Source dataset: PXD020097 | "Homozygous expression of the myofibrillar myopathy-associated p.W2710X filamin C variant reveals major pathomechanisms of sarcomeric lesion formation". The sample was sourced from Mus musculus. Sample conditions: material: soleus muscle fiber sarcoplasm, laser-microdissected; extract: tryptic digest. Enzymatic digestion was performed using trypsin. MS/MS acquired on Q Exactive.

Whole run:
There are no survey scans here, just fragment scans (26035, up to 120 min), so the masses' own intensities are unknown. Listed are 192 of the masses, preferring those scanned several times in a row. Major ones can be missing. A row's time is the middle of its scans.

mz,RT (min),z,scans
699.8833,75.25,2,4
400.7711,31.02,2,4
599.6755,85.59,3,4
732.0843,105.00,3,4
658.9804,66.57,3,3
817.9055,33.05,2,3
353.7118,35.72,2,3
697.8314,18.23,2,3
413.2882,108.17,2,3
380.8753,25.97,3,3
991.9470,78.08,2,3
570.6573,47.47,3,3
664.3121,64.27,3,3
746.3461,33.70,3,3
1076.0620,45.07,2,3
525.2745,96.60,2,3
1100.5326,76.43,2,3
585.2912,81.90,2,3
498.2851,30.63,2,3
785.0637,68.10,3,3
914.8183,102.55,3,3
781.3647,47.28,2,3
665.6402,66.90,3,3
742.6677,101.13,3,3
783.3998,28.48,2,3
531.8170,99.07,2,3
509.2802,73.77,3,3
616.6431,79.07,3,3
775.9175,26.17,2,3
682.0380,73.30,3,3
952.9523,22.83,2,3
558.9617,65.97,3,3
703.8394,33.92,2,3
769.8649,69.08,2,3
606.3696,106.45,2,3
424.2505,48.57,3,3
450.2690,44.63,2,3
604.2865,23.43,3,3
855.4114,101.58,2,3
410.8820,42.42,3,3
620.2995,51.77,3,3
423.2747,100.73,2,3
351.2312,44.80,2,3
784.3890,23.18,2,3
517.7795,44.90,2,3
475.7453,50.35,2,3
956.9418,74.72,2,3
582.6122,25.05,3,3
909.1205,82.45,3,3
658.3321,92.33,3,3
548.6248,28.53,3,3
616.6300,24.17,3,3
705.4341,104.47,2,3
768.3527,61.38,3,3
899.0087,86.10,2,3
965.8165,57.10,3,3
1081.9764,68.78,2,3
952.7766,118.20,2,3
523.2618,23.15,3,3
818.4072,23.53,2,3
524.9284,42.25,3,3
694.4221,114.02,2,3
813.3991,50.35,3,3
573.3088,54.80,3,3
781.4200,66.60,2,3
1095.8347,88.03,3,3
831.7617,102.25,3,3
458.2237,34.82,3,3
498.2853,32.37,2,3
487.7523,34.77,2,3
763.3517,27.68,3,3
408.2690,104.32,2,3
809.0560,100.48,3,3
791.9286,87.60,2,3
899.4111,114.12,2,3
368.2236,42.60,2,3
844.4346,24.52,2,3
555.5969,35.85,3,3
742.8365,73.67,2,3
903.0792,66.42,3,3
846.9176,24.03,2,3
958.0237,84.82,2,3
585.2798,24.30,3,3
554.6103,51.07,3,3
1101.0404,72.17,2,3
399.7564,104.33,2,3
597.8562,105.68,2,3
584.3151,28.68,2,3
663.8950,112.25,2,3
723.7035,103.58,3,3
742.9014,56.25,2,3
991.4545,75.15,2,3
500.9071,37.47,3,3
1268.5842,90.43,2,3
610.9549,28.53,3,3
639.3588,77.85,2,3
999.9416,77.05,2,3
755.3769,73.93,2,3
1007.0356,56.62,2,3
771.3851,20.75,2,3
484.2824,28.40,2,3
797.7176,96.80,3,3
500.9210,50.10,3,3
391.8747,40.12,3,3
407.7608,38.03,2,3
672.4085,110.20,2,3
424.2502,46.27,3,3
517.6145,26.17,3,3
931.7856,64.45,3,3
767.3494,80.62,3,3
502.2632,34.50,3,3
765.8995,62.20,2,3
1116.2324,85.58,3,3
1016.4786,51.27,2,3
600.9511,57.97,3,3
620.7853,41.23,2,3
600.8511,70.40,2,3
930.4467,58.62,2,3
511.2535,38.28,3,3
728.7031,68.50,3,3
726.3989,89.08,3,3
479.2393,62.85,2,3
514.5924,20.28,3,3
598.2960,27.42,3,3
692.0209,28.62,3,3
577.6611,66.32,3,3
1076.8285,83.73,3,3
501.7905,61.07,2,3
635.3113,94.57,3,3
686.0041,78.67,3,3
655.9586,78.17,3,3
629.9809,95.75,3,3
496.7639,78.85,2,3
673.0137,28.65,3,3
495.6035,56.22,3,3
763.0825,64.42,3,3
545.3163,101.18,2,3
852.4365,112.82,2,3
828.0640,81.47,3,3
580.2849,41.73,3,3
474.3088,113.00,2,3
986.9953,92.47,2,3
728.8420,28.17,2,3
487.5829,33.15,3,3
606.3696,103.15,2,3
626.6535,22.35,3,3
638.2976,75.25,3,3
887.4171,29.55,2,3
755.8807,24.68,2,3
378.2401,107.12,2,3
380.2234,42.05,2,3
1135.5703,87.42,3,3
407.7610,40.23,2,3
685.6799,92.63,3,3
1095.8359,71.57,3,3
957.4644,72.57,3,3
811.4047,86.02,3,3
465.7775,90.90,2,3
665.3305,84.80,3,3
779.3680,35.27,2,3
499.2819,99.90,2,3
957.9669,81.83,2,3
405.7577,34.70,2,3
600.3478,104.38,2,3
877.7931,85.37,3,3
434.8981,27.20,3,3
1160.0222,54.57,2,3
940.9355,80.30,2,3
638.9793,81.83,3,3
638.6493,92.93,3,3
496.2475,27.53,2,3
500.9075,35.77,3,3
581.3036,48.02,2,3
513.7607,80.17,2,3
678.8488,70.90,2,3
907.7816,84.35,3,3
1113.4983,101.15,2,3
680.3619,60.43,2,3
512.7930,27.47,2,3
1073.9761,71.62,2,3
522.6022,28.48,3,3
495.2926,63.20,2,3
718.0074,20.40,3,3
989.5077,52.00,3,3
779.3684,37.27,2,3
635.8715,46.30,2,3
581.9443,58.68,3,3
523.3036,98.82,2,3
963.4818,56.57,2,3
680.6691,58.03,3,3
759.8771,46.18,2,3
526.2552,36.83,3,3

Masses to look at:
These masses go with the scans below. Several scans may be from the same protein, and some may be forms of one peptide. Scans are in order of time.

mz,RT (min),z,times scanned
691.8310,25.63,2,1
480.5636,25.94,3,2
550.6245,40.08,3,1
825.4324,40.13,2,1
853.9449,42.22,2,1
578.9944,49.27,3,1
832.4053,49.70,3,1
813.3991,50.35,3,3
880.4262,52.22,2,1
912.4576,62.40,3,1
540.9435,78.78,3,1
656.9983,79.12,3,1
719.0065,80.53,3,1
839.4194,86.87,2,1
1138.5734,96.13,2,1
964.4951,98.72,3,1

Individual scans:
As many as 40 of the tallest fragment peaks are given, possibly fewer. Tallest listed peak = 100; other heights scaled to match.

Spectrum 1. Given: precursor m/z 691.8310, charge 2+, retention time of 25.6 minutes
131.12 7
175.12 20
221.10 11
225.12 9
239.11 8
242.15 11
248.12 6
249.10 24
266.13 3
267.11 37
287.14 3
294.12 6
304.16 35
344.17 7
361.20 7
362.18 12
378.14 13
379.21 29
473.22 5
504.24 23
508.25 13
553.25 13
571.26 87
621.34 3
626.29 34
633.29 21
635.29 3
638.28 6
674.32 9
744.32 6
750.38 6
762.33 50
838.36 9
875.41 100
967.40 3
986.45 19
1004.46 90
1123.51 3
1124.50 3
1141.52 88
Match: IQHELEEAEER, 0.50; LQHELEEAEER, 0.50
The I/L forms fit the peaks equally well.
Fragment annotation, taking the likeliest candidate:
131.12 7 unknown
175.12 20 y1
221.10 11 unknown
225.12 9 b2-NH3
239.11 8 int HE-CO
242.15 11 b2
248.12 6 unknown
249.10 24 int HE-H2O
266.13 3 int QH
267.11 37 int HE
287.14 3 y2-NH3
294.12 6 unknown
304.16 35 y2
344.17 7 unknown
361.20 7 b3-H2O
362.18 12 b3-NH3
378.14 13 unknown
379.21 29 b3
473.22 5 unknown
504.24 23 y4
508.25 13 b4
553.25 13 unknown
571.26 87 y9 2+
621.34 3 b5
626.29 34 y10-H2O 2+
633.29 21 y5
635.29 3 y10 2+
638.28 6 unknown
674.32 9 unknown
744.32 6 y6-H2O
750.38 6 b6
762.33 50 y6
838.36 9 unknown
875.41 100 y7
967.40 3 unknown
986.45 19 y8-H2O
1004.46 90 y8
1123.51 3 y9-H2O
1124.50 3 y9-NH3
1141.52 88 y9

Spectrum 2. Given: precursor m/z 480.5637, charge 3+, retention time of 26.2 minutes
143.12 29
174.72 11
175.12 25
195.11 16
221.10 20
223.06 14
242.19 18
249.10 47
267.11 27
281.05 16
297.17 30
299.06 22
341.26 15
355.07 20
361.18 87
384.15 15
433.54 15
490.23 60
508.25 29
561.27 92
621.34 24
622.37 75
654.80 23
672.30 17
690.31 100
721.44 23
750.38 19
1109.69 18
Match: IQHELEEAEE(cam)R, 0.35; LQHELEEAEE(cam)R, 0.35
The I/L forms fit the peaks equally well.
Fragment annotation, taking the likeliest candidate:
143.12 29 unknown
174.72 11 unknown
175.12 25 y1
195.11 16 unknown
221.10 20 unknown
223.06 14 unknown
242.19 18 unknown
249.10 47 int HE-H2O
267.11 27 int HE
281.05 16 unknown
297.17 30 unknown
299.06 22 unknown
341.26 15 unknown
355.07 20 unknown
361.18 87 y2
384.15 15 unknown
433.54 15 unknown
490.23 60 y3
508.25 29 b4
561.27 92 y4
621.34 24 b5
622.37 75 unknown
654.80 23 y10-H2O 2+
672.30 17 y5-H2O
690.31 100 y5
721.44 23 unknown
750.38 19 b6
1109.69 18 unknown

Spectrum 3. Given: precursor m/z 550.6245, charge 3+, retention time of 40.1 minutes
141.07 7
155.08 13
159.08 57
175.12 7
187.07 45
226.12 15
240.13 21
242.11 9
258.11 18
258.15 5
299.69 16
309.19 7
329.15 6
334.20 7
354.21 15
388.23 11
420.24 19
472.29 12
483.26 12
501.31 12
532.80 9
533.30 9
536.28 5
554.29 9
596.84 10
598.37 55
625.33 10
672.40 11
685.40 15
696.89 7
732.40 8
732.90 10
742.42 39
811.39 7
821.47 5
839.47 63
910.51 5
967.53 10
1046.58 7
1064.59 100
Match: DAAAEKPGAPGSPLNVR, 0.99
Fragment annotation:
141.07 7 unknown
155.08 13 int PG
159.08 57 a2
175.12 7 y1
187.07 45 b2
226.12 15 int PGA
240.13 21 int EK-H2O
242.11 9 int PGS
258.11 18 b3
258.15 5 int EK
299.69 16 y5 2+
309.19 7 unknown
329.15 6 b4
334.20 7 y6-H2O 2+
354.21 15 int KPGA
388.23 11 y3
420.24 19 y8 2+
472.29 12 unknown
483.26 12 unknown
501.31 12 y4
532.80 9 y11 2+
533.30 9 y11 2+ isotope
536.28 5 unknown
554.29 9 unknown
596.84 10 y12 2+
598.37 55 y5
625.33 10 unknown
672.40 11 unknown
685.40 15 y6
696.89 7 y14 2+
732.40 8 y15 2+
732.90 10 y15 2+ isotope
742.42 39 y7
811.39 7 b9
821.47 5 y8-H2O
839.47 63 y8
910.51 5 y9
967.53 10 y10
1046.58 7 y11-H2O
1064.59 100 y11

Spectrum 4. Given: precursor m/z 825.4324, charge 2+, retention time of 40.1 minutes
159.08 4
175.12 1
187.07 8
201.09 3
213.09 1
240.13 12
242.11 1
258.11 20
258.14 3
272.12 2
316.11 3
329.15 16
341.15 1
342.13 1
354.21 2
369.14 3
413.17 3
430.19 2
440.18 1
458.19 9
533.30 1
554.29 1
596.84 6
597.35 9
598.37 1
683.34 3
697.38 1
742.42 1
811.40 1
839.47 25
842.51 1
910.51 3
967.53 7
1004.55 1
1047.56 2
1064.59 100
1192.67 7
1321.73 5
The same neutral mass as scan 3, at another charge and at about the same time. Recurring here: that scan's y1, y5, y7, y8, y9, y10, y11 and y12 2+.
Match: DAAAEKPGAPGSPLNVR, 0.99
Fragment annotation:
159.08 4 a2
175.12 1 y1
187.07 8 b2
201.09 3 int AE
213.09 1 unknown
240.13 12 int EK-H2O
242.11 1 int PGS
258.11 20 b3
258.14 3 int EK
272.12 2 int AAE
316.11 3 unknown
329.15 16 b4
341.15 1 unknown
342.13 1 unknown
354.21 2 int KPGA
369.14 3 unknown
413.17 3 unknown
430.19 2 a5
440.18 1 b5-H2O
458.19 9 b5
533.30 1 unknown
554.29 1 unknown
596.84 6 y12 2+
597.35 9 y12 2+ isotope
598.37 1 y5
683.34 3 b7
697.38 1 unknown
742.42 1 y7
811.40 1 b9
839.47 25 y8
842.51 1 unknown
910.51 3 y9
967.53 7 y10
1004.55 1 unknown
1047.56 2 y11-NH3
1064.59 100 y11
1192.67 7 y12
1321.73 5 y13

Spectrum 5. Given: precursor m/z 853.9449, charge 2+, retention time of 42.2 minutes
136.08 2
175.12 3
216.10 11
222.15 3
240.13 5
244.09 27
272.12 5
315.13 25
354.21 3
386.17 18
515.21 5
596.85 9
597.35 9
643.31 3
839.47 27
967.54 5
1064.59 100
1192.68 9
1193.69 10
Relative to scan 3, this peptide measures about 57.02 Da heavier. Shared peaks include scan 3's y1, y8, y10, y11 and y12 2+. Shifted by that mass: that scan's b2 to 244.09, b3 to 315.13, b4 to 386.17.
Match: (cam)-DAAAEKPGAPGSPLNVR, 0.70
Fragment annotation:
136.08 2 unknown
175.12 3 y1
216.10 11 a2
222.15 3 unknown
240.13 5 unknown
244.09 27 b2
272.12 5 int AAE
315.13 25 b3
354.21 3 int KPGA
386.17 18 b4
515.21 5 b5
596.85 9 y12 2+
597.35 9 y12 2+ isotope
643.31 3 b6
839.47 27 y8
967.54 5 y10
1064.59 100 y11
1192.68 9 y12
1193.69 10 y12 isotope

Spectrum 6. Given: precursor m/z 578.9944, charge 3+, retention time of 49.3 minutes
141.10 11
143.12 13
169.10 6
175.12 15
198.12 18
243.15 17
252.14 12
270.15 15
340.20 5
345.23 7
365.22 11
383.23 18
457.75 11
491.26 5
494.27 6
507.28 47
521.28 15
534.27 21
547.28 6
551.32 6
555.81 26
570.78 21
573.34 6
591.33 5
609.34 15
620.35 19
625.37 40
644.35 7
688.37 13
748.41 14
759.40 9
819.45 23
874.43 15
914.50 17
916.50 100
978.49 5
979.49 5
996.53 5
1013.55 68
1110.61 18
Match: (cam)-GKPATLPPPAQVQAFR, 0.70
Fragment annotation:
141.10 11 int PA-CO
143.12 13 unknown
169.10 6 int PA
175.12 15 y1
198.12 18 unknown
243.15 17 b2
252.14 12 int PAT-H2O
270.15 15 int PAT
340.20 5 b3
345.23 7 unknown
365.22 11 unknown
383.23 18 int PATL
457.75 11 unknown
491.26 5 int PPPAQ
494.27 6 b5-H2O
507.28 47 y9 2+
521.28 15 y4
534.27 21 unknown
547.28 6 unknown
551.32 6 unknown
555.81 26 y10 2+
570.78 21 unknown
573.34 6 unknown
591.33 5 unknown
609.34 15 unknown
620.35 19 y5
625.37 40 b6
644.35 7 unknown
688.37 13 unknown
748.41 14 y6
759.40 9 unknown
819.45 23 y7
874.43 15 unknown
914.50 17 unknown
916.50 100 y8
978.49 5 unknown
979.49 5 unknown
996.53 5 y9-NH3
1013.55 68 y9
1110.61 18 y10

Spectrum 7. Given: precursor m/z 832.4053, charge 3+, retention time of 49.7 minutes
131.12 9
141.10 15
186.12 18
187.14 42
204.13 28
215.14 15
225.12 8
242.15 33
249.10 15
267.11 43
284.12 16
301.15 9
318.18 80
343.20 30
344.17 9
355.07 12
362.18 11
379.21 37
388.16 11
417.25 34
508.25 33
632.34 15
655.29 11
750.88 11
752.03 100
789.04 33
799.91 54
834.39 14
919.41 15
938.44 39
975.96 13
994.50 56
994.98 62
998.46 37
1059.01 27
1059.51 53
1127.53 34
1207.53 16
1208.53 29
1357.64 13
Match: no reliable match

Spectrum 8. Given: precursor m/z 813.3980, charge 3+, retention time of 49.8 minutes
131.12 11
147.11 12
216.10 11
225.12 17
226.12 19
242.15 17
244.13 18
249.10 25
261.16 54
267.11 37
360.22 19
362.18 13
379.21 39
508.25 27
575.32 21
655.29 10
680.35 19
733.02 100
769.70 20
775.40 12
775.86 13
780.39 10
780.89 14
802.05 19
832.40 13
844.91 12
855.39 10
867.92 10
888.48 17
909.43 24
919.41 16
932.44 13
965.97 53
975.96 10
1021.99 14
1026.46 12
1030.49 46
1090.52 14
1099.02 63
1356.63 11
Match: IQHELEEAEERADIAESQVNK, 0.50; LQHELEEAEERADIAESQVNK, 0.50
The I/L forms fit the peaks equally well.
Fragment annotation, taking the likeliest candidate:
131.12 11 unknown
147.11 12 y1
216.10 11 int SQ
225.12 17 b2-NH3
226.12 19 unknown
242.15 17 b2
244.13 18 y2-NH3
249.10 25 int HE-H2O
261.16 54 y2
267.11 37 int HE
360.22 19 y3
362.18 13 b3-NH3
379.21 39 b3
508.25 27 b4
575.32 21 y5
655.29 10 unknown
680.35 19 y12 2+
733.02 100 y19 3+
769.70 20 unknown
775.40 12 y7
775.86 13 b13 2+
780.39 10 y14 2+
780.89 14 y14 2+ isotope
802.05 19 unknown
832.40 13 b14 2+
844.91 12 y15 2+
855.39 10 unknown
867.92 10 b15 2+
888.48 17 y8
909.43 24 y16 2+
919.41 16 unknown
932.44 13 b16 2+
965.97 53 y17 2+
975.96 10 b17 2+
1021.99 14 y18-NH3 2+
1026.46 12 unknown
1030.49 46 y18 2+
1090.52 14 y19-NH3 2+
1099.02 63 y19 2+
1356.63 11 unknown

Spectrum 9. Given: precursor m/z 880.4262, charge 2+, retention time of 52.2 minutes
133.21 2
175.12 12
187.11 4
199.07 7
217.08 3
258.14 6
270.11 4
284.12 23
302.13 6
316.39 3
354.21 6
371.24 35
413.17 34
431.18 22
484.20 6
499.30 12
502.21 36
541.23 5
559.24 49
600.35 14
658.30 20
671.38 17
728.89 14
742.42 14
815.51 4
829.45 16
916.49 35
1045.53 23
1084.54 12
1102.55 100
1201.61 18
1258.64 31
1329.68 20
Match: (fo)-SVSEAGVGESSAATQPVR, 0.85
Fragment annotation:
133.21 2 unknown
175.12 12 y1
187.11 4 a2
199.07 7 int SE-H2O
217.08 3 int SE
258.14 6 unknown
270.11 4 unknown
284.12 23 b3-H2O
302.13 6 b3
316.39 3 unknown
354.21 6 y3-NH3
371.24 35 y3
413.17 34 b4-H2O
431.18 22 b4
484.20 6 b5-H2O
499.30 12 y4
502.21 36 b5
541.23 5 b6-H2O
559.24 49 b6
600.35 14 y5
658.30 20 b7
671.38 17 y6
728.89 14 unknown
742.42 14 y7
815.51 4 unknown
829.45 16 y8
916.49 35 y9
1045.53 23 y10
1084.54 12 y11-H2O
1102.55 100 y11
1201.61 18 y12
1258.64 31 y13
1329.68 20 y14

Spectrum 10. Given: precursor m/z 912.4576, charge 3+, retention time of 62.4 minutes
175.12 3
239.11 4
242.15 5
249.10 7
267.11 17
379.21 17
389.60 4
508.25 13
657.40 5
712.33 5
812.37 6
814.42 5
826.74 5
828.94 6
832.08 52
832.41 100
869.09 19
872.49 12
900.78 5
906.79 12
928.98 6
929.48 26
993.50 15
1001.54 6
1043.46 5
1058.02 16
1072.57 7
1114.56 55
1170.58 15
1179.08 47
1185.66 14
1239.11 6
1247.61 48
Match: IQHELEEAEERADIAESQVNK(fo)LR, 0.45; LQHELEEAEERADIAESQVNK(fo)LR, 0.45
The I/L forms fit the peaks equally well.
Fragment annotation, taking the likeliest candidate:
175.12 3 y1
239.11 4 int HE-CO
242.15 5 b2
249.10 7 int HE-H2O
267.11 17 int HE
379.21 17 b3
389.60 4 unknown
508.25 13 b4
657.40 5 y5
712.33 5 unknown
812.37 6 unknown
814.42 5 unknown
826.74 5 unknown
828.94 6 y14 2+
832.08 52 y21 3+
832.41 100 y21 3+ isotope
869.09 19 unknown
872.49 12 y7
900.78 5 unknown
906.79 12 precursor-NH3 3+
928.98 6 y16 2+
929.48 26 unknown
993.50 15 y17 2+
1001.54 6 y8
1043.46 5 unknown
1058.02 16 y18 2+
1072.57 7 y9
1114.56 55 y19 2+
1170.58 15 y20-NH3 2+
1179.08 47 y20 2+
1185.66 14 y10
1239.11 6 y21-NH3 2+
1247.61 48 y21 2+

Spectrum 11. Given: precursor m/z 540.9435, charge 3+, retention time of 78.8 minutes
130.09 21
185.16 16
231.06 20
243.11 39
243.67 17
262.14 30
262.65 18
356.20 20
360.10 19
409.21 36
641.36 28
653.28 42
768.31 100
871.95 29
Match: NQITLALVDDEFDK, 0.99
Fragment annotation:
130.09 21 y1-NH3
185.16 16 unknown
231.06 20 int DD
243.11 39 b2
243.67 17 unknown
262.14 30 y2
262.65 18 unknown
356.20 20 b3
360.10 19 int DDE
409.21 36 y3
641.36 28 b6
653.28 42 y5
768.31 100 y6
871.95 29 unknown

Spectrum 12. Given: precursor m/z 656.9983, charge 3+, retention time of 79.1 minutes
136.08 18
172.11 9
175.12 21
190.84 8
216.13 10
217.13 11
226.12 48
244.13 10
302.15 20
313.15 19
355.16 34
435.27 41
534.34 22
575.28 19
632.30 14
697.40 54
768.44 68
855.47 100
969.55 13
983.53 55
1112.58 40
Match: (cam)-VSSPFGPQEQSAYVFIR, 0.75
Fragment annotation:
136.08 18 imm(Y)
172.11 9 unknown
175.12 21 y1
190.84 8 unknown
216.13 10 a2
217.13 11 unknown
226.12 48 b2-H2O
244.13 10 b2
302.15 20 int PFG
313.15 19 b3-H2O
355.16 34 int PQE
435.27 41 y3
534.34 22 y4
575.28 19 b5
632.30 14 b6
697.40 54 y5
768.44 68 y6
855.47 100 y7
969.55 13 unknown
983.53 55 y8
1112.58 40 y9

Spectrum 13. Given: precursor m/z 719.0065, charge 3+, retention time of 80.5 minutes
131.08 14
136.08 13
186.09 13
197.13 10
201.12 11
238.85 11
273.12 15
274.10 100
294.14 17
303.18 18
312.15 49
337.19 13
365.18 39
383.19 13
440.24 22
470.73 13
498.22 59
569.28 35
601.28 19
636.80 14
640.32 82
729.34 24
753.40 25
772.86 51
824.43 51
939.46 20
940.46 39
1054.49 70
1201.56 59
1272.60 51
Match: (pyro)-QLSADLSGQAFDDALAEHQR, 0.99
Fragment annotation:
131.08 14 unknown
136.08 13 unknown
186.09 13 int GQ
197.13 10 a2
201.12 11 int LS
238.85 11 unknown
273.12 15 int SGQ
274.10 100 int SAD
294.14 17 b3-H2O
303.18 18 y2
312.15 49 b3
337.19 13 unknown
365.18 39 b4-H2O
383.19 13 b4
440.24 22 y3
470.73 13 unknown
498.22 59 b5
569.28 35 y4
601.28 19 y10 2+
636.80 14 y11 2+
640.32 82 y5
729.34 24 y13 2+
753.40 25 y6
772.86 51 y14 2+
824.43 51 y7
939.46 20 y8
940.46 39 unknown
1054.49 70 y9
1201.56 59 y10
1272.60 51 y11

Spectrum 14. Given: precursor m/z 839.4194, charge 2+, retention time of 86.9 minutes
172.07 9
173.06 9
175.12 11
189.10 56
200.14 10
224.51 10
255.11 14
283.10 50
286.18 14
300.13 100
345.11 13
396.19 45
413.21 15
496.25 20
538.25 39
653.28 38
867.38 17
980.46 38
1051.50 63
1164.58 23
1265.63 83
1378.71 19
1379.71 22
Relative to scan 11, the neutral mass is about 57.02 Da heavier. Shared peaks include that scan's y5. Moved by the same mass: that scan's b2 to 300.13, b3 to 413.21.
Match: (cam)-NQITLALVDDEFDK, 0.55
Fragment annotation:
172.07 9 b1
173.06 9 unknown
175.12 11 unknown
189.10 56 unknown
200.14 10 unknown
224.51 10 unknown
255.11 14 unknown
283.10 50 b2-NH3
286.18 14 int TLA
300.13 100 b2
345.11 13 unknown
396.19 45 b3-NH3
413.21 15 b3
496.25 20 b4-H2O
538.25 39 y4
653.28 38 y5
867.38 17 y7
980.46 38 y8
1051.50 63 y9
1164.58 23 y10
1265.63 83 y11
1378.71 19 y12
1379.71 22 y12 isotope

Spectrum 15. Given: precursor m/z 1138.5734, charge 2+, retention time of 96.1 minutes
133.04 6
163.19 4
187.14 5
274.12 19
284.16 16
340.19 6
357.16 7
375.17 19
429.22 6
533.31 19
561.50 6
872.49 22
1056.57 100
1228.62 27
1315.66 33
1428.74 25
Match: TLC(cam)LTC(cam)VISGDPSPEISWLK, 0.90
Fragment annotation:
133.04 6 imm(C(cam))
163.19 4 unknown
187.14 5 a2
274.12 19 int LC(cam)
284.16 16 unknown
340.19 6 int PEI
357.16 7 b3-H2O
375.17 19 b3
429.22 6 unknown
533.31 19 y4
561.50 6 unknown
872.49 22 y7
1056.57 100 y9
1228.62 27 y11
1315.66 33 y12
1428.74 25 y13

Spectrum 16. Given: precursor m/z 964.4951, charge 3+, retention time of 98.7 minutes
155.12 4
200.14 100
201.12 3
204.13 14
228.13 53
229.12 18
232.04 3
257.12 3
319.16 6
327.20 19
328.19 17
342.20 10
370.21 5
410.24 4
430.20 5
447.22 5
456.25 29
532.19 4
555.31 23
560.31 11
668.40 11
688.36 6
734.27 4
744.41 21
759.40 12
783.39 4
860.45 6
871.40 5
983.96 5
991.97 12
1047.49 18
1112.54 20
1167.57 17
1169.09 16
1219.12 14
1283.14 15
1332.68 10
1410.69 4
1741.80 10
Match: (cam)-GLVEVIIQQLSEDDKGSYTAQLQDGK, 0.70
Fragment annotation:
155.12 4 unknown
200.14 100 a2
201.12 3 int LS
204.13 14 y2
228.13 53 b2
229.12 18 int VE
232.04 3 unknown
257.12 3 int QQ
319.16 6 y3
327.20 19 b3
328.19 17 int VEV
342.20 10 int LVE
370.21 5 int IQQ
410.24 4 unknown
430.20 5 y4-NH3
447.22 5 y4
456.25 29 b4
532.19 4 unknown
555.31 23 b5
560.31 11 y5
668.40 11 b6
688.36 6 y6
734.27 4 unknown
744.41 21 unknown
759.40 12 y7
783.39 4 unknown
860.45 6 y8
871.40 5 y16 2+
983.96 5 unknown
991.97 12 y18 2+
1047.49 18 y19-NH3 2+
1112.54 20 y20 2+
1167.57 17 y11
1169.09 16 y21 2+
1219.12 14 unknown
1283.14 15 y23 2+
1332.68 10 y24 2+
1410.69 4 y13
1741.80 10 y16

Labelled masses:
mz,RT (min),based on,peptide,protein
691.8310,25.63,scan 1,IQHELEEAEER (I or L uncertain),Myh2 (or a close relative)
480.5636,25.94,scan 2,IQHELEEAEE(cam)R (only a guess),"Myh2 (or a close relative), if the peptide is right"
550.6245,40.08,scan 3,DAAAEKPGAPGSPLNVR,Myom3
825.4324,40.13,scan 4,DAAAEKPGAPGSPLNVR,Myom3
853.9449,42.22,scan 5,(cam)-DAAAEKPGAPGSPLNVR (uncertain),"Myom3, if the peptide is right"
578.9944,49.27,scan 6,(cam)-GKPATLPPPAQVQAFR (uncertain),"Myom3, if the peptide is right"
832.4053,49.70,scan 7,not assigned,-
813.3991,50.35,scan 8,IQHELEEAEERADIAESQVNK (I or L uncertain),Myh2 (or a close relative)
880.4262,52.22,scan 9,(fo)-SVSEAGVGESSAATQPVR,Myom3
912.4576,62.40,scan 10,IQHELEEAEERADIAESQVNK(fo)LR (I or L uncertain),Myh2 (or a close relative)
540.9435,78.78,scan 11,NQITLALVDDEFDK,Myom3
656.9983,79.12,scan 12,(cam)-VSSPFGPQEQSAYVFIR (uncertain),"Myom3, if the peptide is right"
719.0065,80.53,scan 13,(pyro)-QLSADLSGQAFDDALAEHQR,Myom3
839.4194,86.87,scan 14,(cam)-NQITLALVDDEFDK (uncertain),"Myom3, if the peptide is right"
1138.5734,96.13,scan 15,TLC(cam)LTC(cam)VISGDPSPEISWLK,Myom3
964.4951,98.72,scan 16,(cam)-GLVEVIIQQLSEDDKGSYTAQLQDGK (uncertain),"Myom3, if the peptide is right"

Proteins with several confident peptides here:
- Scans 1, 8 and 10: 3 peptides of Myosin-2 (Myh2, G3UW82). These scans cover residues 1906-1928 of its 1942 residues. Each could also come from a close relative. Scan 2 may belong here too.
- Scans 3, 4, 9, 11, 13 and 15: 5 peptides of Myomesin-3 (Myom3, A2ABU4). These scans cover residues 365-381, 677-694, 1091-1104, 1305-1324 and 1353-1372 of its 1439 residues. Scans 5, 6, 12, 14 and 16 may belong here too.